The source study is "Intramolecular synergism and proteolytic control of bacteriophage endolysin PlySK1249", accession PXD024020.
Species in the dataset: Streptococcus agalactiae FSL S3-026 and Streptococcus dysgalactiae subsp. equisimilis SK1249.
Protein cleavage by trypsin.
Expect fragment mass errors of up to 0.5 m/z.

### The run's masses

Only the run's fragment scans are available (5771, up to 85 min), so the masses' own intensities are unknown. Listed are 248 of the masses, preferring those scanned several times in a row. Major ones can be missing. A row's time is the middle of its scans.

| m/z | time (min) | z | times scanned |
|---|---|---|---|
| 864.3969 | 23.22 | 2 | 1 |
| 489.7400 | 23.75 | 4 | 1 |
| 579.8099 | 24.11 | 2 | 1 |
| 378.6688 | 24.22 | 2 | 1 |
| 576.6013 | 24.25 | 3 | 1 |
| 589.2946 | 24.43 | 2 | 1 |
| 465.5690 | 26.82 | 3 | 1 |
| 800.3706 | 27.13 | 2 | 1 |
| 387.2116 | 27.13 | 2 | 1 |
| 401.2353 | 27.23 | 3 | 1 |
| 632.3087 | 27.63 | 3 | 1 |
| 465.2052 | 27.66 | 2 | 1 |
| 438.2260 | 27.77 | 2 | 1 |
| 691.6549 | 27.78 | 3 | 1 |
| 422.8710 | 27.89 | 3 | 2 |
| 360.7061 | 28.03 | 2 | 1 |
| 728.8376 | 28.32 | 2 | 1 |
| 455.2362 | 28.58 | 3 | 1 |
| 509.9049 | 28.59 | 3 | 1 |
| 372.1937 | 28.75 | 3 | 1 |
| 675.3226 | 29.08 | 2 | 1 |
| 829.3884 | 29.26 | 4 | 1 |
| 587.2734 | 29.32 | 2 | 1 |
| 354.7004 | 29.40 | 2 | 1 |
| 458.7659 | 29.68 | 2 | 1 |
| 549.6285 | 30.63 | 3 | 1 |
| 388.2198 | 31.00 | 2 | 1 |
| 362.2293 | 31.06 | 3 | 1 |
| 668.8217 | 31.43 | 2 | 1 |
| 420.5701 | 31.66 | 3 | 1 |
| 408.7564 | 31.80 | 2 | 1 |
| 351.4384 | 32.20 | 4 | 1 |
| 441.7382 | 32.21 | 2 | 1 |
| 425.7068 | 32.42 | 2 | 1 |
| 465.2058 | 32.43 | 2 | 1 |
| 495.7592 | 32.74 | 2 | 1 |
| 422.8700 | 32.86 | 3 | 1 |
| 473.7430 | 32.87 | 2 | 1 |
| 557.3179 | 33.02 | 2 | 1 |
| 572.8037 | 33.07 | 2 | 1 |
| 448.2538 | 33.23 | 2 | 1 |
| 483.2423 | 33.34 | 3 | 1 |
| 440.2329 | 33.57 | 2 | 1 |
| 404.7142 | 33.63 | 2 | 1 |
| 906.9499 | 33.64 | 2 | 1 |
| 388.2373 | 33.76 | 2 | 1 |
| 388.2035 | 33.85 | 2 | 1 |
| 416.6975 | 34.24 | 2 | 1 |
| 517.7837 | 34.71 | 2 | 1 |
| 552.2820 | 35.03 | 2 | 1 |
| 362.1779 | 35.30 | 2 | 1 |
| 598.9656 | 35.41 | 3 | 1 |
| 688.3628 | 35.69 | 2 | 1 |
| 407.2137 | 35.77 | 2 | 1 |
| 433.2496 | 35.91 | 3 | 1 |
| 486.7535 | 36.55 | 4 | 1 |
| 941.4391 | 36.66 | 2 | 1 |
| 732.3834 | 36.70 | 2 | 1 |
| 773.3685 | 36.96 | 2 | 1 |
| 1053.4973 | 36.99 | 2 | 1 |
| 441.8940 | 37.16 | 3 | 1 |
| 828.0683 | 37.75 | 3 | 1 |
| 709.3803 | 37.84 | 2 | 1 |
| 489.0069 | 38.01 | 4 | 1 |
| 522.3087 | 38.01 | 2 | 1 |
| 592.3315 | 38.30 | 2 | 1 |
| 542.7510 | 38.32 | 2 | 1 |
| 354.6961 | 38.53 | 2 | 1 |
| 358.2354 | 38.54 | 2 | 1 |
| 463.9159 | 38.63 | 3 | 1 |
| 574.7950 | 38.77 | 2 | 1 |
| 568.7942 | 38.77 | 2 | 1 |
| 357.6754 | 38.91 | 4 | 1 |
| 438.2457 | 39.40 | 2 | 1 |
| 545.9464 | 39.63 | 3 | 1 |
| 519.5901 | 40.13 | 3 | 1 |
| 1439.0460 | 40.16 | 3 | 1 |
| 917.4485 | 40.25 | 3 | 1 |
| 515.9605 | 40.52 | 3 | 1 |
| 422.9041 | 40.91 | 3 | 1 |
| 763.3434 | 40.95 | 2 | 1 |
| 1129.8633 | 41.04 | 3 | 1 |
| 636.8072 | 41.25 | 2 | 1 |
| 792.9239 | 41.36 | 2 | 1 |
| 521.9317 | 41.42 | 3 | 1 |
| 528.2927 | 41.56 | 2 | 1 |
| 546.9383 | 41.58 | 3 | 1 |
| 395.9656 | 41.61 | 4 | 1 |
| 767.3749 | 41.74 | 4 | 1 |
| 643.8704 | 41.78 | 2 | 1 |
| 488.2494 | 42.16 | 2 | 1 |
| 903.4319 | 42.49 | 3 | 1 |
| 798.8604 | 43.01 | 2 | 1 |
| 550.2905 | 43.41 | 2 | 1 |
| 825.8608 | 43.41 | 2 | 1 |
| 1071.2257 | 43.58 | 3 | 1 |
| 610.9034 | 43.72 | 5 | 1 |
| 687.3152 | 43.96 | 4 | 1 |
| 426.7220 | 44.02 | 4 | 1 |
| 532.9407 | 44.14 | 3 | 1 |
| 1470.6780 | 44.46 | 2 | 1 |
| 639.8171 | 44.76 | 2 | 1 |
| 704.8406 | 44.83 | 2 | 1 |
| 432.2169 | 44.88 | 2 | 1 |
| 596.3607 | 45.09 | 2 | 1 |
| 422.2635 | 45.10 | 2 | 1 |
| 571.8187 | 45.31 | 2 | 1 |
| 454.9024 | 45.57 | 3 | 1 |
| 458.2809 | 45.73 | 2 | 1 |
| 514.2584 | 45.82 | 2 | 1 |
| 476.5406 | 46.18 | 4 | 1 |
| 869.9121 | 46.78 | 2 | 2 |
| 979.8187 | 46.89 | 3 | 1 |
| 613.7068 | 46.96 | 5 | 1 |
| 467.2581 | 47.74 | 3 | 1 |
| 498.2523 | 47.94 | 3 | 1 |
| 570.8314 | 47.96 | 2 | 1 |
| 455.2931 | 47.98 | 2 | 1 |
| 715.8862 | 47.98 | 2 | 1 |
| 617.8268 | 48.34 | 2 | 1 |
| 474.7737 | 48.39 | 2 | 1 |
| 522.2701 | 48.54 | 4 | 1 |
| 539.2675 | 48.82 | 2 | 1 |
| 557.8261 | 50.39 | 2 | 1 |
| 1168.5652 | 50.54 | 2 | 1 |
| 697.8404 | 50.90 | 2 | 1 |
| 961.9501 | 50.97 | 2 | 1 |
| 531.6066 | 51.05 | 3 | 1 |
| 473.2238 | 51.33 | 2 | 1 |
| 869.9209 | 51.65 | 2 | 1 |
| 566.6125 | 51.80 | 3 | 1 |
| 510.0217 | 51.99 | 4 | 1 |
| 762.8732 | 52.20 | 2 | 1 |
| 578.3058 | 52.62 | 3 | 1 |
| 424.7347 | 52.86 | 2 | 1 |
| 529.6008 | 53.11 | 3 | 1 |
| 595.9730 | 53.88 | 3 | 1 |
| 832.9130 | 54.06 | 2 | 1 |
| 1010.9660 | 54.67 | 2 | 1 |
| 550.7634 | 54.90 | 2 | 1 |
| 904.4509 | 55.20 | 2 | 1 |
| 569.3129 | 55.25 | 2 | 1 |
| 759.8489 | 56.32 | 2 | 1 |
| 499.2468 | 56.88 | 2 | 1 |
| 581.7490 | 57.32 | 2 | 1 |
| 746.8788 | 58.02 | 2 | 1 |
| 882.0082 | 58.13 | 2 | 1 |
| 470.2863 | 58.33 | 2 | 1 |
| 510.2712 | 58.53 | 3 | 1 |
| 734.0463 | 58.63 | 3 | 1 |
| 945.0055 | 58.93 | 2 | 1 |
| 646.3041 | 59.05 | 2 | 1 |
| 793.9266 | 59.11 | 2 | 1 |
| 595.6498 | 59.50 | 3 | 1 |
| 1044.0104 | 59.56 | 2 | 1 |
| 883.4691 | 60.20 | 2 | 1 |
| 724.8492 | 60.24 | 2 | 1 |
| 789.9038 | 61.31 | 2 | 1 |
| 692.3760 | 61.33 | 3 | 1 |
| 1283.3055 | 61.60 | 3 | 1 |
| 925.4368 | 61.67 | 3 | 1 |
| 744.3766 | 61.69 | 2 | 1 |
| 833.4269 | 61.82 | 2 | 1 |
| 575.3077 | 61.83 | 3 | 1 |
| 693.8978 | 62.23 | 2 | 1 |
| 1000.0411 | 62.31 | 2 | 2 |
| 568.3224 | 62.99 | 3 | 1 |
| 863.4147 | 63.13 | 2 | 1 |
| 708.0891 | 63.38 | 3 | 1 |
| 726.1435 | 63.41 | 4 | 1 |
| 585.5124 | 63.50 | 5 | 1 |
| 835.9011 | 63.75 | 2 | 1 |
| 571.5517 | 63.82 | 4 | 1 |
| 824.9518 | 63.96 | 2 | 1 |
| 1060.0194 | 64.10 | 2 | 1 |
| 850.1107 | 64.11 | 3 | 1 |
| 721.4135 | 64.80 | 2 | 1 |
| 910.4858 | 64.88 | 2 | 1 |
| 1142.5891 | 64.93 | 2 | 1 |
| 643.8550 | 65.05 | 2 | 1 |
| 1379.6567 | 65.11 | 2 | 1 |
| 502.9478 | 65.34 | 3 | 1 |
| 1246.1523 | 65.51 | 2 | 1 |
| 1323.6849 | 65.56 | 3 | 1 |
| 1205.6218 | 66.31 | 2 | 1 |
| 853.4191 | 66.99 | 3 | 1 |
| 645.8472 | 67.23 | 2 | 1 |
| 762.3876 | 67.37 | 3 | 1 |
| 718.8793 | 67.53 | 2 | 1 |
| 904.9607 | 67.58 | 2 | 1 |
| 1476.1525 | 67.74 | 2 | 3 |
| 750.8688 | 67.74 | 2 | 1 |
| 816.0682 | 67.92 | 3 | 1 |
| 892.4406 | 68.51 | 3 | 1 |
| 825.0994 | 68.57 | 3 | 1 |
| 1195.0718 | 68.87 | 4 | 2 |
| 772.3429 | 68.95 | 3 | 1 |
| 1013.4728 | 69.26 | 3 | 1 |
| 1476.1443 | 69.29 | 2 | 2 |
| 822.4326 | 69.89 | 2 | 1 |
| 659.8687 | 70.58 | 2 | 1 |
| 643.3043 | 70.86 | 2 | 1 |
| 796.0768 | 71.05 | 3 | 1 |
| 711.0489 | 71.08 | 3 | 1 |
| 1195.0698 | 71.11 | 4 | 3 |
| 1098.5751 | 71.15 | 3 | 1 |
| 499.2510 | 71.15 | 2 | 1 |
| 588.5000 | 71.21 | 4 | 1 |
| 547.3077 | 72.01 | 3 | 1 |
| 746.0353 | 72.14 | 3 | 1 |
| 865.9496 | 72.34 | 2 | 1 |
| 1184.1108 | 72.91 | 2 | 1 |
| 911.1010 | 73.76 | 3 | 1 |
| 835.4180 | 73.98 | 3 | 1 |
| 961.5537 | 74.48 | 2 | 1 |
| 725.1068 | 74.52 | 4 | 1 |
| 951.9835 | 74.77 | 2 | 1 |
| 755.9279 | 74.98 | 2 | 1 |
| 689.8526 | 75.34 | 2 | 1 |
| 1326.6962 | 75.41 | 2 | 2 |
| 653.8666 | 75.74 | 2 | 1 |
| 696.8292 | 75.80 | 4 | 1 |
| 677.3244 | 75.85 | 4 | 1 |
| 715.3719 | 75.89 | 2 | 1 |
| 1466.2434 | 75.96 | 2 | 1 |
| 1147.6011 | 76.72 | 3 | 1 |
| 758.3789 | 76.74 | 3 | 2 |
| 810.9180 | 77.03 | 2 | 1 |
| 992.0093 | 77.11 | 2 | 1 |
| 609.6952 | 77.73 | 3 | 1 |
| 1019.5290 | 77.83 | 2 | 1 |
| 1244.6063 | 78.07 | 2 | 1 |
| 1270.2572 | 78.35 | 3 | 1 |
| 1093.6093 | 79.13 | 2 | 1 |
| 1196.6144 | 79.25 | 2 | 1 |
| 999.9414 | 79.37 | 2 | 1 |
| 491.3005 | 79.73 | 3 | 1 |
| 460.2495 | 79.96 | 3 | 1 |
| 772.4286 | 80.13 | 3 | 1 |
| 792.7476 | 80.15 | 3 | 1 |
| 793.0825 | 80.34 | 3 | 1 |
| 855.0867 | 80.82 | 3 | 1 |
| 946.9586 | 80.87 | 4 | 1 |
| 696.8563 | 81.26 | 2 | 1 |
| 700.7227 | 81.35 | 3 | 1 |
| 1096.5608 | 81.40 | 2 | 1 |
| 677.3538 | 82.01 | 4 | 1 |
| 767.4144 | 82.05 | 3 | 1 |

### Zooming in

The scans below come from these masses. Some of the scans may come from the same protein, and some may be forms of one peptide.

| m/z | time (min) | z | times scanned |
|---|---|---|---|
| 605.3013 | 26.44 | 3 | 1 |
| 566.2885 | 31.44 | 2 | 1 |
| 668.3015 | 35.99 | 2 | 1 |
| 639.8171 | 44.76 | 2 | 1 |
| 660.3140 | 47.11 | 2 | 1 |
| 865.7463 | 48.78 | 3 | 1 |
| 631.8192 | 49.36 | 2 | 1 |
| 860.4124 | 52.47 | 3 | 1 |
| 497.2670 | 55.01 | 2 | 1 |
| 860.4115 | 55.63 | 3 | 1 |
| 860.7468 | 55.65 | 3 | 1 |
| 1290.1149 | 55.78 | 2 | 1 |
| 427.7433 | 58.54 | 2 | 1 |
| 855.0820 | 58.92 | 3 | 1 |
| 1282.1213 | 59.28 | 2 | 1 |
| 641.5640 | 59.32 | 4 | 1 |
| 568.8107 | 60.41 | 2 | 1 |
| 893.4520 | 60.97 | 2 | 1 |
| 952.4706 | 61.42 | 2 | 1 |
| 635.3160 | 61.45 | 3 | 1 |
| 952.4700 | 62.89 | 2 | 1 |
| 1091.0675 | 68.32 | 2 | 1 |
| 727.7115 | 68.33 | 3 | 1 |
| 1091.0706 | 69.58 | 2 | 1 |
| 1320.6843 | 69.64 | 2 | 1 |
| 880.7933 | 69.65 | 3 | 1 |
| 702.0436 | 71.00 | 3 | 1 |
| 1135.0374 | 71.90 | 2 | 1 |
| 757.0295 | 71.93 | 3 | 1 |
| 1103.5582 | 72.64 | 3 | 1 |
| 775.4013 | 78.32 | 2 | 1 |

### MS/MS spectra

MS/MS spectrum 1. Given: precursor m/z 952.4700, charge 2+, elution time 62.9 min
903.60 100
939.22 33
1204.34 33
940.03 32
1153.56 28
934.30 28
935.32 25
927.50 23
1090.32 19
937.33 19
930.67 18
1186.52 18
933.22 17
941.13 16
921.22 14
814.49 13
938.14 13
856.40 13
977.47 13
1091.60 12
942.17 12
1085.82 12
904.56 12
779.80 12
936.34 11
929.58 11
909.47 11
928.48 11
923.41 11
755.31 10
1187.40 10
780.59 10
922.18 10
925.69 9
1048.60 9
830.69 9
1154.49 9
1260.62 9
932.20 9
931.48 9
Peptide candidates:
1. DATAALTGLYATDTAYASK: 90%
Annotation: 755.31 -> y7, 856.40 -> y8, 927.50 -> y9, 1090.32 -> y10, 1260.62 -> y12, 814.49 -> b9, 977.47 -> b10, 1048.60 -> b11, 909.47 -> y9-H2O, 928.48 -> y9 M+1

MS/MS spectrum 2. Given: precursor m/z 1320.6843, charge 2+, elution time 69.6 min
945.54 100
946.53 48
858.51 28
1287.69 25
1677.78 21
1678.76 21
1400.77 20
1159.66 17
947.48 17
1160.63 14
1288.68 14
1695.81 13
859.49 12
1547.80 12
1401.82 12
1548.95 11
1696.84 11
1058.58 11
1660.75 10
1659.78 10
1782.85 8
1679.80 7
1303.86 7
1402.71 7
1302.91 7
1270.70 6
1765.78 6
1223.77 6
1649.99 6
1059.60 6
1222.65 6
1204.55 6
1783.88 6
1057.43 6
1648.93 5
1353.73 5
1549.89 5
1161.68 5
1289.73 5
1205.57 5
Peptide candidates:
1. TVTSASDQTTTFIQTISPTAIEISK: 90%
Annotation: 858.51 -> y8, 945.54 -> y9, 1058.58 -> y10, 1159.66 -> y11, 1287.69 -> y12, 1400.77 -> y13, 1547.80 -> y14, 1648.93 -> y15, 1353.73 -> b13, 1695.81 -> b16, 1782.85 -> b17, 1270.70 -> y12-NH3, 1222.65 -> b12-H2O, 1677.78 -> b16-H2O, 1765.78 -> b17-NH3, 859.49 -> y8 M+1, 946.53 -> y9 M+1, 1059.60 -> y10 M+1, 1160.63 -> y11 M+1, 1288.68 -> y12 M+1, 1401.82 -> y13 M+1, 1548.95 -> y14 M+1, 1649.99 -> y15 M+1, 1696.84 -> b16 M+1, 1783.88 -> b17 M+1

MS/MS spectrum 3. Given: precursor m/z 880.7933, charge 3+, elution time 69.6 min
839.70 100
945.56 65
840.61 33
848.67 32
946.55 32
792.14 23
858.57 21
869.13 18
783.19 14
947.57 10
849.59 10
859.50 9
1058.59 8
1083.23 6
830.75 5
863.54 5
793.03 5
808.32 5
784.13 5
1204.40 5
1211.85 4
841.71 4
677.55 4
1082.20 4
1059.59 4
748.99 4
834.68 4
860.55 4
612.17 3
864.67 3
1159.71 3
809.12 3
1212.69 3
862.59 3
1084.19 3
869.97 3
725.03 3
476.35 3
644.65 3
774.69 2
Same neutral mass as scan 2, at another charge and at about the same time. Recurring here: scan 2's y8, y9, y10 and y11.
Peptide candidates:
1. TVTSASDQTTTFIQTISPTAIEISK: 90%
Annotation: 476.35 -> y4, 858.57 -> y8, 945.56 -> y9, 1058.59 -> y10, 1159.71 -> y11, 644.65 -> y12++, 774.69 -> y14++, 677.55 -> b13++, 792.14 -> b15++, 848.67 -> b16++, 783.19 -> b15-H2O++, 839.70 -> b16-H2O++, 859.50 -> y8 M+1, 946.55 -> y9 M+1, 1059.59 -> y10 M+1

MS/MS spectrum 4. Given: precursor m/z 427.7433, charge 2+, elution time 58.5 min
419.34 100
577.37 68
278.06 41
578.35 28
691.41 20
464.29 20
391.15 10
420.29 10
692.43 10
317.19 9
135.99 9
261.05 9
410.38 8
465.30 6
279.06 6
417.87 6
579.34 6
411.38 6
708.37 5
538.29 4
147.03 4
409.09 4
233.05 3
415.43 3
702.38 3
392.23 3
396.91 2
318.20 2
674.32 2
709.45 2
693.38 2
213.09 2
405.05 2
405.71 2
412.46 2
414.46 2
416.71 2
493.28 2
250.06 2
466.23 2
Peptide candidates:
1. YNLFGIK: 99%
Annotation: 147.03 -> y1, 317.19 -> y3, 464.29 -> y4, 577.37 -> y5, 691.41 -> y6, 278.06 -> b2, 391.15 -> b3, 538.29 -> b4, 708.37 -> b6, 674.32 -> y6-NH3, 261.05 -> b2-NH3, 250.06 -> a2, 392.23 -> b3 M+1, 465.30 -> y4 M+1, 578.35 -> y5 M+1, 692.43 -> y6 M+1, 709.45 -> b6 M+1

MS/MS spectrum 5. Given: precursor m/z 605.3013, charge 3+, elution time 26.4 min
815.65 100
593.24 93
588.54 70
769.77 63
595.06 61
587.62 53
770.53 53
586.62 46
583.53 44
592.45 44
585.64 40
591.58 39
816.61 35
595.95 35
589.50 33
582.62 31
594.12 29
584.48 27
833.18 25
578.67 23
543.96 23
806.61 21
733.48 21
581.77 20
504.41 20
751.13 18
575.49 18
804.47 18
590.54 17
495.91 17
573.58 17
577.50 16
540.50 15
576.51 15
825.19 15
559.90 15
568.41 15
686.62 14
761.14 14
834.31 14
Peptide candidates:
1. ALEERPAQAEGEKEEK: 90%
Annotation: 559.90 -> y10++, 686.62 -> y12++, 751.13 -> y13++, 815.65 -> y14++, 769.77 -> b14++

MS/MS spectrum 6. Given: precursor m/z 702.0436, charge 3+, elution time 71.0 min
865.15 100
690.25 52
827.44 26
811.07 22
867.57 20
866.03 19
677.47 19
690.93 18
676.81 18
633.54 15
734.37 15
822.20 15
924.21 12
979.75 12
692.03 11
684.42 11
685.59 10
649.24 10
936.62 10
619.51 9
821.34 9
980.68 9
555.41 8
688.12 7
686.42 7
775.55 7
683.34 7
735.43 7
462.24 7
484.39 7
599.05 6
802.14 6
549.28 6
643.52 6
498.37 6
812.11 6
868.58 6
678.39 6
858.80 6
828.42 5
Peptide candidates:
1. ASVLLAQAILESSSGQSDLSK: 99%
Annotation: 462.24 -> y4, 549.28 -> y5, 677.47 -> y6, 734.37 -> y7, 821.34 -> y8, 498.37 -> y10++, 619.51 -> y12++, 775.55 -> y15++, 811.07 -> y16++, 924.21 -> y18++, 484.39 -> b5, 555.41 -> b6, 683.34 -> b7, 599.05 -> b12++, 822.20 -> b17++, 979.75 -> b20++, 633.54 -> b13-H2O++, 867.57 -> b9 or y17++, 678.39 -> y6 M+1, 735.43 -> y7 M+1

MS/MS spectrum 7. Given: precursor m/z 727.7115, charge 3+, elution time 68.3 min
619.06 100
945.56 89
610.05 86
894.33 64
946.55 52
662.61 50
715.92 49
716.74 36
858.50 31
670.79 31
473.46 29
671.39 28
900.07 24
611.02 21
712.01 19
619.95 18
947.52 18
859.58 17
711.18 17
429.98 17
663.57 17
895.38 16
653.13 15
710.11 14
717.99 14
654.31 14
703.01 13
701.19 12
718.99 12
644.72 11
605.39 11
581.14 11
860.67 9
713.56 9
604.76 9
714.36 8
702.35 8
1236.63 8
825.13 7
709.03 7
Compared with scan 2, the neutral mass is about 459.24 Da lighter. Recurring here: scan 2's y8 and y9. Shifted by that mass: that scan's b13 to 894.33 (b8 here), b16 to 1236.63 (b11 here).
Peptide candidates:
1. SDQTTTFIQTISPTAIEISK: 70%
Annotation: 858.50 -> y8, 429.98 -> y8++, 945.56 -> y9, 473.46 -> y9++, 644.72 -> y12++, 701.19 -> y13++, 825.13 -> y15++, 894.33 -> b8, 1236.63 -> b11, 619.06 -> b11++, 662.61 -> b12++, 711.18 -> b13++, 610.05 -> b11-H2O++, 859.58 -> y8 M+1, 895.38 -> b8 M+1, 946.55 -> y9 M+1

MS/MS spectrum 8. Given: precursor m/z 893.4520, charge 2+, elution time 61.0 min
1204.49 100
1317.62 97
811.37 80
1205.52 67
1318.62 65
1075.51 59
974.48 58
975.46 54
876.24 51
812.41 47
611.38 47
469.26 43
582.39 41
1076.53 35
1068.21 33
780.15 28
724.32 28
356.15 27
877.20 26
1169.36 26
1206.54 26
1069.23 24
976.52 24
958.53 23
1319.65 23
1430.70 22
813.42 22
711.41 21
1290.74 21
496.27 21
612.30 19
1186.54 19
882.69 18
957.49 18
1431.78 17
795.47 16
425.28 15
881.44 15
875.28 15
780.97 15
Peptide candidates:
1. LNQIIETYSLDAYDK: 99%
Annotation: 425.28 -> y3, 496.27 -> y4, 611.38 -> y5, 724.32 -> y6, 811.37 -> y7, 974.48 -> y8, 1075.51 -> y9, 1204.49 -> y10, 1317.62 -> y11, 1430.70 -> y12, 780.15 -> y13++, 356.15 -> b3, 469.26 -> b4, 582.39 -> b5, 711.41 -> b6, 1290.74 -> b11, 1186.54 -> y10-H2O, 795.47 -> b7-NH3, 957.49 -> b8-H2O, 958.53 -> b8-NH3, 612.30 -> y5 M+1, 1076.53 -> y9 M+1, 1205.52 -> y10 M+1, 1318.62 -> y11 M+1, 1431.78 -> y12 M+1

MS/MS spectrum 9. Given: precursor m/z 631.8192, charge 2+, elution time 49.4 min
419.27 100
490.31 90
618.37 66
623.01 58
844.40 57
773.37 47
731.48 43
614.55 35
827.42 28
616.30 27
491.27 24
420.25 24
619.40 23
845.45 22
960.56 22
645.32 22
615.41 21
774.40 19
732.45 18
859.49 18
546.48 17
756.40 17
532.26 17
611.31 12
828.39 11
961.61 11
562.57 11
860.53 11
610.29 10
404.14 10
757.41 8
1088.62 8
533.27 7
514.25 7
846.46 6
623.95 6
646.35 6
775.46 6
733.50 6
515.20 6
Peptide candidates:
1. GNMTQIQAPFR: 99%
Annotation: 419.27 -> y3, 490.31 -> y4, 618.37 -> y5, 731.48 -> y6, 859.49 -> y7, 960.56 -> y8, 546.48 -> y9++, 404.14 -> b4, 532.26 -> b5, 645.32 -> b6, 773.37 -> b7, 844.40 -> b8, 1088.62 -> b10, 514.25 -> b5-H2O, 756.40 -> b7-NH3, 827.42 -> b8-NH3, 623.01 -> parent-H2O++, 420.25 -> y3 M+1, 491.27 -> y4 M+1, 533.27 -> b5 M+1, 619.40 -> y5 M+1, 646.35 -> b6 M+1, 732.45 -> y6 M+1, 757.41 -> b7-NH3 M+1, 774.40 -> b7 M+1, 828.39 -> b8-NH3 M+1, 845.45 -> b8 M+1, 860.53 -> y7 M+1, 961.61 -> y8 M+1

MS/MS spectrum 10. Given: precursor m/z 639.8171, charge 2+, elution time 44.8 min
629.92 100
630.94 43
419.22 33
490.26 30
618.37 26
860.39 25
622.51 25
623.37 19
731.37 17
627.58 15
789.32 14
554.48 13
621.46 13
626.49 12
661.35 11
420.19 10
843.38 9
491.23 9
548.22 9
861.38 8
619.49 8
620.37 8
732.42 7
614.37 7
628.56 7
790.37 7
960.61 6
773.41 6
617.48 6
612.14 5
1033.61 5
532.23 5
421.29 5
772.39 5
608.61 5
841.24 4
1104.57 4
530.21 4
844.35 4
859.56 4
Relative to scan 9, this peptide measures about 16.00 Da heavier. Recurring here: scan 9's y3, y4, y5, y6, y7 and y8. Shifted by that mass: scan 9's b4 to 420.19, b5 to 548.22, b6 to 661.35, b7 to 789.32, b8 to 860.39.
Peptide candidates:
1. GNM[Oxidation]TQIQAPFR: 99%
Annotation: 419.22 -> y3, 490.26 -> y4, 618.37 -> y5, 731.37 -> y6, 859.56 -> y7, 960.61 -> y8, 554.48 -> y9++, 420.19 -> b4, 548.22 -> b5, 661.35 -> b6, 789.32 -> b7, 860.39 -> b8, 1104.57 -> b10, 530.21 -> b5-H2O, 772.39 -> b7-NH3, 843.38 -> b8-NH3, 491.23 -> y4 M+1, 619.49 -> y5 M+1, 732.42 -> y6 M+1, 790.37 -> b7 M+1, 844.35 -> b8-NH3 M+1, 861.38 -> b8 M+1

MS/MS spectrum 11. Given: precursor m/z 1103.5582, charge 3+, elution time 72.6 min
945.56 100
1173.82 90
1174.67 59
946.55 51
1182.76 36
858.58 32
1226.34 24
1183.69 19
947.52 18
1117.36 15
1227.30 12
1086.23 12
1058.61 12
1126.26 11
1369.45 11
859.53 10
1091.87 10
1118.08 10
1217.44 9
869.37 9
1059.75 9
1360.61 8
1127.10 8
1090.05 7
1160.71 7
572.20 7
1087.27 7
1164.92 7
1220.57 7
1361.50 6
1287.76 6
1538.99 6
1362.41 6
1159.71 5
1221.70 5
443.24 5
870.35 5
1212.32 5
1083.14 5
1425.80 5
Relative to scan 3, the neutral mass is about 668.29 Da heavier. The peaks in common include scan 3's y8, y9, y10 and y11. Shifted by that mass, divided by the ion's charge: that scan's b15++ to 1126.26 (b21++ here), b16++ to 1182.76 (b22++ here).
Peptide candidates:
1. NDNVEPTVTSASDQTTTFIQTISPTAIEISK: 90%
Annotation: 858.58 -> y8, 945.56 -> y9, 1058.61 -> y10, 1159.71 -> y11, 1287.76 -> y12, 1220.57 -> y23++, 1369.45 -> y26++, 443.24 -> b4, 572.20 -> b5, 869.37 -> b8, 1126.26 -> b21++, 1182.76 -> b22++, 1226.34 -> b23++, 1173.82 -> b22-H2O++, 1217.44 -> b23-H2O++, 859.53 -> y8 M+1, 870.35 -> b8 M+1, 946.55 -> y9 M+1, 1059.75 -> y10 M+1

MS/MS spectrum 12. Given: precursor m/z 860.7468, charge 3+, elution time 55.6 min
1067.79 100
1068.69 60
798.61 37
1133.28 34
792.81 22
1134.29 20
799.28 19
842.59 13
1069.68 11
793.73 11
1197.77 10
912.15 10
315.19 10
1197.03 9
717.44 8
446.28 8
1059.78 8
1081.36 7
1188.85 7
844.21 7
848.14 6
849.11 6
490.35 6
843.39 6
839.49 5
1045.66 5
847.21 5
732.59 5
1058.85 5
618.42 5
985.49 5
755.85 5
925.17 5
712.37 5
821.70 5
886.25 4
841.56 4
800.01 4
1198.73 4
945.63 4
Peptide candidates:
1. SVQMPTLEDDGKGNM[Oxidation]TQIQAPFR with an M+1 precursor: 85%
Annotation: 490.35 -> y4, 618.42 -> y5, 732.59 -> y13++, 912.15 -> y16++, 1067.79 -> y19++, 1133.28 -> y20++, 755.85 -> y20+++, 1197.03 -> y21++, 798.61 -> y21+++, 315.19 -> b3, 446.28 -> b4, 925.17 -> b17++, 1045.66 -> b19++, 1081.36 -> b20++, 841.56 -> y7-H2O, 842.59 -> y7-NH3, 792.81 -> y21-H2O+++ or y21-NH3+++, 843.39 -> y7-NH3 M+1

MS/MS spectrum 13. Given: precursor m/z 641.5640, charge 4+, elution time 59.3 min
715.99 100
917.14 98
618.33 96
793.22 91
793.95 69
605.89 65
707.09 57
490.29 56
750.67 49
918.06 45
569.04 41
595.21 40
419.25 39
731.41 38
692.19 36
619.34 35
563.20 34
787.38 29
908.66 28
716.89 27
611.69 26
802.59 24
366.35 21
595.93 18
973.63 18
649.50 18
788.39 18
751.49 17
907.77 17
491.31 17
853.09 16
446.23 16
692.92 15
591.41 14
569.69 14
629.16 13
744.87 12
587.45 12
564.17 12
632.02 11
Relative to scan 9, the neutral mass is about 1300.60 Da heavier. Shared peaks include that scan's y3, y4, y5 and y6.
Peptide candidates:
1. SVQMPTLEDDGKGNMTQIQAPFR: 90%
Annotation: 419.25 -> y3, 490.29 -> y4, 618.33 -> y5, 731.41 -> y6, 366.35 -> y6++, 632.02 -> y11++, 750.67 -> y20+++, 446.23 -> b4, 587.45 -> b11++, 802.59 -> b15++, 853.09 -> b16++, 917.14 -> b17++, 973.63 -> b18++, 491.31 -> y4 M+1, 619.34 -> y5 M+1

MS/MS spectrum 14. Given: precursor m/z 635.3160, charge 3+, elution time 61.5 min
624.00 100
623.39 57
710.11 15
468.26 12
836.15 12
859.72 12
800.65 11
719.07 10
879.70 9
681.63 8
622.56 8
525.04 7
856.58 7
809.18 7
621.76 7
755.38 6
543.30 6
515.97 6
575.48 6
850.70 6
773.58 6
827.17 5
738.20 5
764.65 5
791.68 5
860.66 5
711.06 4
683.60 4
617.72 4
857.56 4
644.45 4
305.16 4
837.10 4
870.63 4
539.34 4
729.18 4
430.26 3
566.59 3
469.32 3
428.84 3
Peptide candidates:
1. DATAALTGLYATDTAYASK: 99%
Annotation: 305.16 -> y3, 468.26 -> y4, 539.34 -> y5, 755.38 -> y7, 856.58 -> y8, 681.63 -> y13++, 773.58 -> y15++, 809.18 -> y16++, 859.72 -> y17++, 430.26 -> b5, 543.30 -> b6, 644.45 -> b7, 575.48 -> b12++, 719.07 -> b15++, 800.65 -> b16++, 836.15 -> b17++, 879.70 -> b18++, 623.39 -> y6-NH3, 624.00 -> b13-H2O++, 710.11 -> b15-H2O++, 469.32 -> y4 M+1, 857.56 -> y8 M+1

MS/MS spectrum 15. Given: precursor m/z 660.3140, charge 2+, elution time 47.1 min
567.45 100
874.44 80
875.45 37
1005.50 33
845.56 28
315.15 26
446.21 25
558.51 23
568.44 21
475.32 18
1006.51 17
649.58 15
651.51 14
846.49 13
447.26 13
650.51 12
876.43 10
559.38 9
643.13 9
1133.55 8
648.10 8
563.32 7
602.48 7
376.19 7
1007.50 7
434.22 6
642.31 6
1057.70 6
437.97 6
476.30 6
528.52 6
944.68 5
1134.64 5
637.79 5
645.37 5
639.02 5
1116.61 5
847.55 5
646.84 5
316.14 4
Peptide candidates:
1. SVQMPTLEDDGK: 99%
Annotation: 434.22 -> y4, 563.32 -> y5, 874.44 -> y8, 437.97 -> y8++, 1005.50 -> y9, 1133.55 -> y10, 567.45 -> y10++, 315.15 -> b3, 446.21 -> b4, 558.51 -> y10-H2O++, 651.51 -> parent-H2O++, 875.45 -> y8 M+1, 1006.51 -> y9 M+1, 1134.64 -> y10 M+1

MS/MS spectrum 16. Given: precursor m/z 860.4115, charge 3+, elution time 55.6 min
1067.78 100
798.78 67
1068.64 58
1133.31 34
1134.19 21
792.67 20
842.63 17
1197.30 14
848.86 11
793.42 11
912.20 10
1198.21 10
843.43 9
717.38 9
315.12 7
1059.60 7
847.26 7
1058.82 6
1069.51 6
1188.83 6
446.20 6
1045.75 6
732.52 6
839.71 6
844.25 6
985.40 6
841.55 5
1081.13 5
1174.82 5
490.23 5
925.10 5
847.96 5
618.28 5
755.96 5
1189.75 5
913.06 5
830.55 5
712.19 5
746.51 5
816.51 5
Against scan 13, the neutral mass is about 15.99 Da heavier. The peaks in common include scan 13's b4, y4 and y5. Shifted by that mass, divided by the ion's charge: that scan's b17++ to 925.10.
Peptide candidates:
1. SVQMPTLEDDGKGNM[Oxidation]TQIQAPFR: 90%
Annotation: 490.23 -> y4, 618.28 -> y5, 732.52 -> y13++, 847.26 -> y15++, 912.20 -> y16++, 1067.78 -> y19++, 712.19 -> y19+++, 1133.31 -> y20++, 1197.30 -> y21++, 798.78 -> y21+++, 315.12 -> b3, 446.20 -> b4, 925.10 -> b17++, 1045.75 -> b19++, 1081.13 -> b20++, 841.55 -> y7-H2O, 842.63 -> y7-NH3, 843.43 -> y7-NH3 M+1

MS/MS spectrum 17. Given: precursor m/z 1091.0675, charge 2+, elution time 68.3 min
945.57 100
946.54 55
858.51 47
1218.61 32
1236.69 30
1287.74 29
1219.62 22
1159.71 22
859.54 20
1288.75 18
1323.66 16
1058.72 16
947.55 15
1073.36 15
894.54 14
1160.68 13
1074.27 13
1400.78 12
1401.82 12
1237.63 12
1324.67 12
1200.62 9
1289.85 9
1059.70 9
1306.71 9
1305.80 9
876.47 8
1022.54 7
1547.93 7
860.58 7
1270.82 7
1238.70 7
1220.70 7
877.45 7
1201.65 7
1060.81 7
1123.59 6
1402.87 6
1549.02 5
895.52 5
Compared with scan 2, the neutral mass is about 459.23 Da lighter. Recurring here: scan 2's y8, y9, y10, y11, y12, y13 and y14. Shifted by that mass: scan 2's b13 to 894.54 (b8 here), b16 to 1236.69 (b11 here), b17 to 1323.66 (b12 here).
Peptide candidates:
1. SDQTTTFIQTISPTAIEISK: 90%
Annotation: 858.51 -> y8, 945.57 -> y9, 1058.72 -> y10, 1159.71 -> y11, 1287.74 -> y12, 1400.78 -> y13, 1547.93 -> y14, 894.54 -> b8, 1022.54 -> b9, 1123.59 -> b10, 1236.69 -> b11, 1323.66 -> b12, 1270.82 -> y12-NH3, 876.47 -> b8-H2O, 1218.61 -> b11-H2O, 1306.71 -> b12-NH3, 859.54 -> y8 M+1, 895.52 -> b8 M+1, 946.54 -> y9 M+1, 1059.70 -> y10 M+1, 1160.68 -> y11 M+1, 1237.63 -> b11 M+1, 1288.75 -> y12 M+1, 1324.67 -> b12 M+1, 1401.82 -> y13 M+1, 1549.02 -> y14 M+1

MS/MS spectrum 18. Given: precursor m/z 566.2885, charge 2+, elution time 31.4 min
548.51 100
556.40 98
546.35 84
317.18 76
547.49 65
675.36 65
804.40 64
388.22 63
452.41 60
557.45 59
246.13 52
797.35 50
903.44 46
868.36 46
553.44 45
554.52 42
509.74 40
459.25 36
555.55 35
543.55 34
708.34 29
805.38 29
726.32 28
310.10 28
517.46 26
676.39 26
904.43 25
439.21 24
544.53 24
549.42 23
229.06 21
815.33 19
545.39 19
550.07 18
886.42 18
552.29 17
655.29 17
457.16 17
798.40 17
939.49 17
Peptide candidates:
1. EVVEESAAAAR: 99%
Annotation: 246.13 -> y2, 317.18 -> y3, 388.22 -> y4, 459.25 -> y5, 546.35 -> y6, 675.36 -> y7, 804.40 -> y8, 903.44 -> y9, 452.41 -> y9++, 229.06 -> b2, 457.16 -> b4, 815.33 -> b8, 886.42 -> b9, 310.10 -> b3-H2O, 439.21 -> b4-H2O, 655.29 -> b6-H2O, 726.32 -> b7-H2O, 797.35 -> b8-H2O, 868.36 -> b9-H2O, 939.49 -> b10-H2O, 676.39 -> y7 M+1, 798.40 -> b8-H2O M+1, 805.38 -> y8 M+1, 904.43 -> y9 M+1

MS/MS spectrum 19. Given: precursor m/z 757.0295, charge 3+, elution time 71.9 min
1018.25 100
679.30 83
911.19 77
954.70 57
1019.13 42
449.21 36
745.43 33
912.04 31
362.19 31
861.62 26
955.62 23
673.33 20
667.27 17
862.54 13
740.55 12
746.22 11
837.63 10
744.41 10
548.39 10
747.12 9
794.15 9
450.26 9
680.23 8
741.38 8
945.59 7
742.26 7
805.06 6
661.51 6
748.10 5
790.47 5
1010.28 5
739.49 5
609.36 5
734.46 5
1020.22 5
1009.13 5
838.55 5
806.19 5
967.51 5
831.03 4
Peptide candidates:
1. AYPNYSASLYDYAELVSSQK: 99%
Annotation: 362.19 -> y3, 449.21 -> y4, 548.39 -> y5, 661.51 -> y6, 790.47 -> y7, 831.03 -> y15++, 1018.25 -> y18++, 609.36 -> b5, 967.51 -> b9, 740.55 -> b13++, 805.06 -> b14++, 911.19 -> b16++, 954.70 -> b17++, 1009.13 -> y18-H2O++, 679.30 -> b6-NH3, 945.59 -> b17-H2O++, 861.62 -> y8 or b15++, 450.26 -> y4 M+1, 680.23 -> b6-NH3 M+1

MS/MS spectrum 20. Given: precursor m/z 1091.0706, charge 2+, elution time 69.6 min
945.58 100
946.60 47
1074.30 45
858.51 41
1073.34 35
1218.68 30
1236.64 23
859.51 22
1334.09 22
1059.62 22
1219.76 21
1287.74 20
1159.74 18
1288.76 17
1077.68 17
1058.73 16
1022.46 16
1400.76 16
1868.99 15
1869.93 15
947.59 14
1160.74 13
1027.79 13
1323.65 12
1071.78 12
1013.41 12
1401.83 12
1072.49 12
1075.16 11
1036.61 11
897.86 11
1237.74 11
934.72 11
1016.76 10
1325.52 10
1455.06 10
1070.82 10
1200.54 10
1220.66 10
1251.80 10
The same precursor as scan 17. Recurring here: scan 17's b11, b12, y8, y9, y10, y11, y12 and y13.
Peptide candidates:
1. SDQTTTFIQTISPTAIEISK: 90%
Annotation: 858.51 -> y8, 945.58 -> y9, 1058.73 -> y10, 1159.74 -> y11, 1287.74 -> y12, 1400.76 -> y13, 1022.46 -> b9, 1236.64 -> b11, 1323.65 -> b12, 1218.68 -> b11-H2O, 859.51 -> y8 M+1, 946.60 -> y9 M+1, 1160.74 -> y11 M+1, 1219.76 -> b11-H2O M+1, 1237.74 -> b11 M+1, 1288.76 -> y12 M+1, 1401.83 -> y13 M+1

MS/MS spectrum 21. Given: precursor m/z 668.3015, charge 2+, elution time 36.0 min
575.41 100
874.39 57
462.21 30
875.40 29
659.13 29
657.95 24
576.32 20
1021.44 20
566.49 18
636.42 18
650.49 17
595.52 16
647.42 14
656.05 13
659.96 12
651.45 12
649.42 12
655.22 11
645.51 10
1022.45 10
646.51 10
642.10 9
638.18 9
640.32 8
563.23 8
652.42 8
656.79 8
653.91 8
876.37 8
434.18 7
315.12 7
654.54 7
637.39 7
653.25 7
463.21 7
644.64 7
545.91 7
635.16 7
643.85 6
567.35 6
Against scan 15, this peptide measures about 15.98 Da heavier. Recurring here: that scan's b3, y5 and y8. Shifted by that mass, divided by the ion's charge: scan 15's b4 to 462.21, y9 to 1021.44, y10++ to 575.41.
Peptide candidates:
1. SVQM[Oxidation]PTLEDDGK: 90%
Annotation: 563.23 -> y5, 874.39 -> y8, 1021.44 -> y9, 575.41 -> y10++, 315.12 -> b3, 462.21 -> b4, 463.21 -> b4 M+1, 875.40 -> y8 M+1, 1022.45 -> y9 M+1

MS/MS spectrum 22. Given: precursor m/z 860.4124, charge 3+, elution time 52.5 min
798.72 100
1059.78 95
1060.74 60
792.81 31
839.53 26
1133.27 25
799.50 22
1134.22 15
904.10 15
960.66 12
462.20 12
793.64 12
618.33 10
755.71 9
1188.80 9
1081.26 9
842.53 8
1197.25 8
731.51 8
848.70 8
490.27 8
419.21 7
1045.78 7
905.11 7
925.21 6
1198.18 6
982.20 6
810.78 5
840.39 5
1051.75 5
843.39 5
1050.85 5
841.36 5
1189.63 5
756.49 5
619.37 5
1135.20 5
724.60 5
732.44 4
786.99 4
The same precursor as scan 16, but 3 min earlier. A modification may sit on another residue here, which would move the fragments between the two sites. Shared peaks include that scan's b20++, y4, y5, y20++, y21++ and y21+++.
Peptide candidates:
1. SVQM[Oxidation]PTLEDDGKGNMTQIQAPFR: 99%
Annotation: 419.21 -> y3, 490.27 -> y4, 618.33 -> y5, 731.51 -> y6, 724.60 -> y13++, 839.53 -> y15++, 904.10 -> y16++, 1059.78 -> y19++, 1133.27 -> y20++, 755.71 -> y20+++, 1197.25 -> y21++, 798.72 -> y21+++, 462.20 -> b4, 1081.26 -> b20++, 842.53 -> y7-NH3, 960.66 -> y17++ or y8, 619.37 -> y5 M+1, 732.44 -> y6 M+1, 843.39 -> y7-NH3 M+1

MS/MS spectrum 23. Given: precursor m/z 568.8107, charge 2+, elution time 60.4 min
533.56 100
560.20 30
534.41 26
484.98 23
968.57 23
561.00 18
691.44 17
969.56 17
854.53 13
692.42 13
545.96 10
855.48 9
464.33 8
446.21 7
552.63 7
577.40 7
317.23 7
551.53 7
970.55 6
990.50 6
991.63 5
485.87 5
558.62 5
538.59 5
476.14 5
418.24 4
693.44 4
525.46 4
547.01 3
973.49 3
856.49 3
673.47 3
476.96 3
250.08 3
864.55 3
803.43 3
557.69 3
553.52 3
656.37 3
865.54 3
Against scan 4, the neutral mass is about 282.13 Da heavier. Recurring here: scan 4's y3, y4, y5 and y6. Shifted by that mass: scan 4's b6 to 990.50 (b9 here).
Peptide candidates:
1. APNYNLFGIK: 99%
Annotation: 317.23 -> y3, 464.33 -> y4, 577.40 -> y5, 691.44 -> y6, 854.53 -> y7, 968.57 -> y8, 484.98 -> y8++, 533.56 -> y9++, 446.21 -> b4, 990.50 -> b9, 656.37 -> b6-NH3, 803.43 -> b7-NH3, 973.49 -> b9-NH3, 418.24 -> a4, 969.56 -> y8 M+1

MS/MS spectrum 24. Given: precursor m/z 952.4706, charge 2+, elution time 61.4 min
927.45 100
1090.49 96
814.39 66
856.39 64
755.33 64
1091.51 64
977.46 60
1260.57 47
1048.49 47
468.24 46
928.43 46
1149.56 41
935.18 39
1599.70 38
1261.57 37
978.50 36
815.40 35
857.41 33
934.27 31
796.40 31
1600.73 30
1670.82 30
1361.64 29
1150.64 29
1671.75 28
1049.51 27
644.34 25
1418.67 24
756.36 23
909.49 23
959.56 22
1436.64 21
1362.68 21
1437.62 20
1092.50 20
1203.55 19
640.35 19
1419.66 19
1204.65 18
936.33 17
The same neutral mass as scan 14, in a different charge state and at about the same time. The peaks in common include that scan's b7, y4, y7 and y8.
Peptide candidates:
1. DATAALTGLYATDTAYASK: 99%
Annotation: 468.24 -> y4, 640.35 -> y6, 755.33 -> y7, 856.39 -> y8, 927.45 -> y9, 1090.49 -> y10, 1203.55 -> y11, 1260.57 -> y12, 1361.64 -> y13, 644.34 -> b7, 814.39 -> b9, 977.46 -> b10, 1048.49 -> b11, 1149.56 -> b12, 1436.64 -> b15, 1599.70 -> b16, 1670.82 -> b17, 909.49 -> y9-H2O, 796.40 -> b9-H2O, 959.56 -> b10-H2O, 1418.67 -> b15-H2O, 756.36 -> y7 M+1, 815.40 -> b9 M+1, 857.41 -> y8 M+1, 928.43 -> y9 M+1, 978.50 -> b10 M+1, 1049.51 -> b11 M+1, 1091.51 -> y10 M+1, 1150.64 -> b12 M+1, 1204.65 -> y11 M+1, 1261.57 -> y12 M+1, 1362.68 -> y13 M+1, 1419.66 -> b15-H2O M+1, 1437.62 -> b15 M+1, 1600.73 -> b16 M+1, 1671.75 -> b17 M+1

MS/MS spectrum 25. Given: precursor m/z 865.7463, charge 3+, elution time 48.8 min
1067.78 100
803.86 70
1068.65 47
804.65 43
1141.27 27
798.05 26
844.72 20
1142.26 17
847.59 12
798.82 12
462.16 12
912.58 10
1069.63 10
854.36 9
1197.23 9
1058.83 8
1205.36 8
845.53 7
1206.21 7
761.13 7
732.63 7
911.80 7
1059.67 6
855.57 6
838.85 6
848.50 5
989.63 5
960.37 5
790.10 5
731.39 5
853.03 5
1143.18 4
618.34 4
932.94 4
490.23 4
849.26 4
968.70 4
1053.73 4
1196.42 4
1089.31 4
Against scan 22, the neutral mass is about 16.00 Da heavier. Recurring here: scan 22's b4, y4, y5 and y6. Shifted by that mass, divided by the ion's charge: scan 22's y13++ to 732.63, y15++ to 847.59, y19++ to 1067.78, y20++ to 1141.27, y21++ to 1205.36.
Peptide candidates:
1. SVQM[Oxidation]PTLEDDGKGNM[Oxidation]TQIQAPFR: 99%
Annotation: 490.23 -> y4, 618.34 -> y5, 731.39 -> y6, 732.63 -> y13++, 790.10 -> y14++, 847.59 -> y15++, 968.70 -> y17++, 1067.78 -> y19++, 1141.27 -> y20++, 1205.36 -> y21++, 803.86 -> y21+++, 462.16 -> b4, 932.94 -> b17++, 1053.73 -> b19++, 798.05 -> y21-H2O+++ or y21-NH3+++, 1058.83 -> y19-H2O++ or y19-NH3++

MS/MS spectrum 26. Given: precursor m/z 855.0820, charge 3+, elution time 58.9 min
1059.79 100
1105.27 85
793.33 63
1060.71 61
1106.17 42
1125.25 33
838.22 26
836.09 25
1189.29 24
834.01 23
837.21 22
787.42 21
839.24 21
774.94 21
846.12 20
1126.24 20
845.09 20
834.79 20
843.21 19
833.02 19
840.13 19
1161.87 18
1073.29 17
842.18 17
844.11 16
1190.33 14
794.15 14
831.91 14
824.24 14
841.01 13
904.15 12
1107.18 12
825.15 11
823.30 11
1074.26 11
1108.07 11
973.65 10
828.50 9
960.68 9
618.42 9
Relative to scan 16, the neutral mass is about 15.99 Da lighter. Recurring here: scan 16's y5. Moved by the same mass, divided by the ion's charge: that scan's b20++ to 1073.29, y16++ to 904.15, y19++ to 1059.79, y20++ to 1125.25, y21++ to 1189.29.
Peptide candidates:
1. SVQMPTLEDDGKGNMTQIQAPFR: 90%
Annotation: 618.42 -> y5, 904.15 -> y16++, 1059.79 -> y19++, 1125.25 -> y20++, 1189.29 -> y21++, 973.65 -> b18++, 1073.29 -> b20++, 793.33 -> y21+++ or b15-H2O++, 960.68 -> y17++ or y8

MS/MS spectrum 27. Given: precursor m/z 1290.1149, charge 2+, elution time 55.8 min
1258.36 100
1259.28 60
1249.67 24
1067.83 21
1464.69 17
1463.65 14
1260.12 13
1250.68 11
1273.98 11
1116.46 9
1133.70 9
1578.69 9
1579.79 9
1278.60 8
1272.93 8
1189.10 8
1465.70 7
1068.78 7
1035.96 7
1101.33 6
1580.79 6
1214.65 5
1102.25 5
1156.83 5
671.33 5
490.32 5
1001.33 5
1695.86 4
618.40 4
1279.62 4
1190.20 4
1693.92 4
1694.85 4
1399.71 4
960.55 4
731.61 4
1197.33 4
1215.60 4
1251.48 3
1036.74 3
Same neutral mass as scan 22, at another charge, but 3 min later. A modification may sit on another residue here, which would move the fragments between the two sites. Recurring here: that scan's y4, y5, y6 and y21++.
Peptide candidates:
1. SVQMPTLEDDGKGNM[Oxidation]TQIQAPFR: 90%
Annotation: 490.32 -> y4, 618.40 -> y5, 731.61 -> y6, 960.55 -> y8, 1278.60 -> y11, 1463.65 -> y13, 1578.69 -> y14, 1693.92 -> y15, 1067.83 -> y19++, 1197.33 -> y21++, 1001.33 -> b9, 1116.46 -> b10, 1279.62 -> y11 M+1, 1579.79 -> y14 M+1, 1694.85 -> y15 M+1

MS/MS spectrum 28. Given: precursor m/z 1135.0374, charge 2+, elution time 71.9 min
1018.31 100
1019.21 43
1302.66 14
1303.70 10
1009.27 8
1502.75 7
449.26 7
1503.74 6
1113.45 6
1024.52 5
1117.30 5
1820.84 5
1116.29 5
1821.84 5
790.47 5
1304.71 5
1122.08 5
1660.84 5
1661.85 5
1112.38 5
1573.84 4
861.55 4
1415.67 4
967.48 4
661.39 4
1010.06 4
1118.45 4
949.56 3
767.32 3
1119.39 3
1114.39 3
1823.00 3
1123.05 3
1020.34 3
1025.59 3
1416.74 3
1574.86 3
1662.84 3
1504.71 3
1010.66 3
Same neutral mass as scan 19, at another charge and at about the same time. Shared peaks include that scan's b9, y4, y6, y7 and y18++.
Peptide candidates:
1. AYPNYSASLYDYAELVSSQK: 99%
Annotation: 449.26 -> y4, 661.39 -> y6, 790.47 -> y7, 861.55 -> y8, 1024.52 -> y9, 1302.66 -> y11, 1415.67 -> y12, 1502.75 -> y13, 1573.84 -> y14, 1660.84 -> y15, 1018.31 -> y18++, 767.32 -> b7, 967.48 -> b9, 1820.84 -> b16, 949.56 -> b9-H2O, 1113.45 -> b10-NH3, 1025.59 -> y9 M+1, 1114.39 -> b10-NH3 M+1, 1303.70 -> y11 M+1, 1416.74 -> y12 M+1, 1503.74 -> y13 M+1, 1574.86 -> y14 M+1, 1661.85 -> y15 M+1, 1821.84 -> b16 M+1

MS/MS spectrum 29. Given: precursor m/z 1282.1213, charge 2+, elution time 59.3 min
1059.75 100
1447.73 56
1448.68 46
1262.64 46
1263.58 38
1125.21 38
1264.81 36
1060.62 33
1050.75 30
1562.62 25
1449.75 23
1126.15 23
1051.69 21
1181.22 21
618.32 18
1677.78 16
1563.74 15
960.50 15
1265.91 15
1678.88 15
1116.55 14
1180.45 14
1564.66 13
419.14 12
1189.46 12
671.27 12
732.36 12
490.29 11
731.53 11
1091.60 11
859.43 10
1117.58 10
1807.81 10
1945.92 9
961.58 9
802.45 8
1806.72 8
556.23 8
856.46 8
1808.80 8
Same neutral mass as scan 13, at another charge and at about the same time. Recurring here: that scan's b15++, y3, y4, y5 and y6.
Peptide candidates:
1. SVQMPTLEDDGKGNMTQIQAPFR: 99%
Annotation: 419.14 -> y3, 490.29 -> y4, 618.32 -> y5, 731.53 -> y6, 859.43 -> y7, 960.50 -> y8, 1091.60 -> y9, 1262.64 -> y11, 1447.73 -> y13, 1562.62 -> y14, 1677.78 -> y15, 1806.72 -> y16, 1059.75 -> y19++, 1125.21 -> y20++, 1189.46 -> y21++, 1116.55 -> b10, 802.45 -> b15++, 1945.92 -> b18, 1050.75 -> y19-H2O++, 961.58 -> y8 M+1, 1117.58 -> b10 M+1, 1263.58 -> y11 M+1, 1448.68 -> y13 M+1, 1563.74 -> y14 M+1, 1678.88 -> y15 M+1, 1807.81 -> y16 M+1

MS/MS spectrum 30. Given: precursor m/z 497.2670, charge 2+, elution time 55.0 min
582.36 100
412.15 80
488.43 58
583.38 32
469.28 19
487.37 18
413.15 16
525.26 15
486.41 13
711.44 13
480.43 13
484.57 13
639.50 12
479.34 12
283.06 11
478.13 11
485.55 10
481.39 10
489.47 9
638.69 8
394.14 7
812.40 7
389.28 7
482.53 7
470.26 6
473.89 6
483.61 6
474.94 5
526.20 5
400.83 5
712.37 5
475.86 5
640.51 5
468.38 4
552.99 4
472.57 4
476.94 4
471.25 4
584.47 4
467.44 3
Relative to scan 8, the neutral mass is about 792.37 Da lighter. Recurring here: scan 8's b4, b5 and b6. Moved by the same mass: that scan's y9 to 283.06 (y2 here), y10 to 412.15 (y3 here), y11 to 525.26 (y4 here).
Peptide candidates:
1. LNQIIETY: 99%
Annotation: 283.06 -> y2, 412.15 -> y3, 525.26 -> y4, 469.28 -> b4, 582.36 -> b5, 711.44 -> b6, 812.40 -> b7, 394.14 -> y3-H2O, 488.43 -> parent-H2O++, 413.15 -> y3 M+1, 470.26 -> b4 M+1, 526.20 -> y4 M+1, 583.38 -> b5 M+1, 712.37 -> b6 M+1

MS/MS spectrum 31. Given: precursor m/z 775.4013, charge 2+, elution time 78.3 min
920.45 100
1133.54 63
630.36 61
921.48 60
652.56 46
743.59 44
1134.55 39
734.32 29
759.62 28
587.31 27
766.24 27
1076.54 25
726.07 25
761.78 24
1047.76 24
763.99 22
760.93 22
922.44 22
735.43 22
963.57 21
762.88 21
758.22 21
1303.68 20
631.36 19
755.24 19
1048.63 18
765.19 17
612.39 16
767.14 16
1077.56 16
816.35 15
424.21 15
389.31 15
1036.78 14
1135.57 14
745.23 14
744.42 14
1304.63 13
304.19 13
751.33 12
Peptide candidates:
1. VFGLGGVWFYNYK: 99%
Annotation: 424.21 -> y3, 587.31 -> y4, 734.32 -> y5, 920.45 -> y6, 1076.54 -> y8, 1133.54 -> y9, 1303.68 -> y11, 652.56 -> y11++, 726.07 -> y12++, 304.19 -> b3, 630.36 -> b7, 816.35 -> b8, 963.57 -> b9, 612.39 -> b7-H2O, 389.31 -> a4, 766.24 -> parent-H2O++, 631.36 -> b7 M+1, 921.48 -> y6 M+1, 1077.56 -> y8 M+1, 1134.55 -> y9 M+1, 1304.63 -> y11 M+1

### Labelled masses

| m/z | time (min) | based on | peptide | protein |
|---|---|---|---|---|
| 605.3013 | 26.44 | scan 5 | ALEERPAQAEGEKEEK | 30S ribosomal protein S1 (I7ICF3) |
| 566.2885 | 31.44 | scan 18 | EVVEESAAAAR | 30S ribosomal protein S1 (I7ICF3) |
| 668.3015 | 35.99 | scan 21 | SVQM[Oxidation]PTLEDDGK | Glycoside hydrolase family 73 protein (X5K083) |
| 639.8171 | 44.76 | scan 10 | GNM[Oxidation]TQIQAPFR | Glycoside hydrolase family 73 protein (X5K083) |
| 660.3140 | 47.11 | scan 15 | SVQMPTLEDDGK | Glycoside hydrolase family 73 protein (X5K083) |
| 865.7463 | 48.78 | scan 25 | SVQM[Oxidation]PTLEDDGKGNM[Oxidation]TQIQAPFR | Glycoside hydrolase family 73 protein (X5K083) |
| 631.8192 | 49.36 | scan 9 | GNMTQIQAPFR | Glycoside hydrolase family 73 protein (X5K083) |
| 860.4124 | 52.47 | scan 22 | SVQM[Oxidation]PTLEDDGKGNMTQIQAPFR | Glycoside hydrolase family 73 protein (X5K083) |
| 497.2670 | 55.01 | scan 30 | LNQIIETY | Glycoside hydrolase family 73 protein (X5K083) |
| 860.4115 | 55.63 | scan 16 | SVQMPTLEDDGKGNM[Oxidation]TQIQAPFR | Glycoside hydrolase family 73 protein (X5K083) |
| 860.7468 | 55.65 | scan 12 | SVQMPTLEDDGKGNM[Oxidation]TQIQAPFR with an M+1 precursor | Glycoside hydrolase family 73 protein (X5K083) |
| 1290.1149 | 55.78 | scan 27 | SVQMPTLEDDGKGNM[Oxidation]TQIQAPFR | Glycoside hydrolase family 73 protein (X5K083) |
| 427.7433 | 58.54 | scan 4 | YNLFGIK | Glycoside hydrolase family 73 protein (X5K083) |
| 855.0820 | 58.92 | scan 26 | SVQMPTLEDDGKGNMTQIQAPFR | Glycoside hydrolase family 73 protein (X5K083) |
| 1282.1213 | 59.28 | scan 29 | SVQMPTLEDDGKGNMTQIQAPFR | Glycoside hydrolase family 73 protein (X5K083) |
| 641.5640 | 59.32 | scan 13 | SVQMPTLEDDGKGNMTQIQAPFR | Glycoside hydrolase family 73 protein (X5K083) |
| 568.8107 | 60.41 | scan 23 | APNYNLFGIK | Glycoside hydrolase family 73 protein (X5K083) |
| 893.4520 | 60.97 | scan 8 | LNQIIETYSLDAYDK | Glycoside hydrolase family 73 protein (X5K083) |
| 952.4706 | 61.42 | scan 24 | DATAALTGLYATDTAYASK | Glycoside hydrolase family 73 protein (X5K083) |
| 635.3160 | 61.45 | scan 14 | DATAALTGLYATDTAYASK | Glycoside hydrolase family 73 protein (X5K083) |
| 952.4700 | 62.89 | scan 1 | DATAALTGLYATDTAYASK | Glycoside hydrolase family 73 protein (X5K083) |
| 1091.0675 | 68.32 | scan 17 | SDQTTTFIQTISPTAIEISK | Glycoside hydrolase family 73 protein (X5K083) |
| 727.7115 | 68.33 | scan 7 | SDQTTTFIQTISPTAIEISK (uncertain) | Glycoside hydrolase family 73 protein (X5K083), if the peptide is right |
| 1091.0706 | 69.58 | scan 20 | SDQTTTFIQTISPTAIEISK | Glycoside hydrolase family 73 protein (X5K083) |
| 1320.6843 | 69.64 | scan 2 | TVTSASDQTTTFIQTISPTAIEISK | Glycoside hydrolase family 73 protein (X5K083) |
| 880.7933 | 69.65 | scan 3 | TVTSASDQTTTFIQTISPTAIEISK | Glycoside hydrolase family 73 protein (X5K083) |
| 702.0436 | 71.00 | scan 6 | ASVLLAQAILESSSGQSDLSK | Glycoside hydrolase family 73 protein (X5K083) |
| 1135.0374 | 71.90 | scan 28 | AYPNYSASLYDYAELVSSQK | Glycoside hydrolase family 73 protein (X5K083) |
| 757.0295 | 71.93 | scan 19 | AYPNYSASLYDYAELVSSQK | Glycoside hydrolase family 73 protein (X5K083) |
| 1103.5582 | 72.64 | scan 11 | NDNVEPTVTSASDQTTTFIQTISPTAIEISK | Glycoside hydrolase family 73 protein (X5K083) |
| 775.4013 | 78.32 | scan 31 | VFGLGGVWFYNYK | Glycoside hydrolase family 73 protein (X5K083) |

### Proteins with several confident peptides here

- Scans 1, 2, 3, 4, 6, 8, 9, 10, 11, 12, 13, 14, 15, 16, 17, 19, 20, 21, 22, 23, 24, 25, 26, 27, 28, 29, 30 and 31: 14 peptides of Glycoside hydrolase family 73 protein (NCTC8181_01475, X5K083). These scans cover residues 19-62, 68-98, 105-147 and 161-194 of its 194 residues. Scan 7 may belong here too.
- Scans 5 and 18: 2 peptides of 30S ribosomal protein S1 (BM110_ORF1225, I7ICF3). These scans cover residues 174-184 and 349-364 of its 400 residues.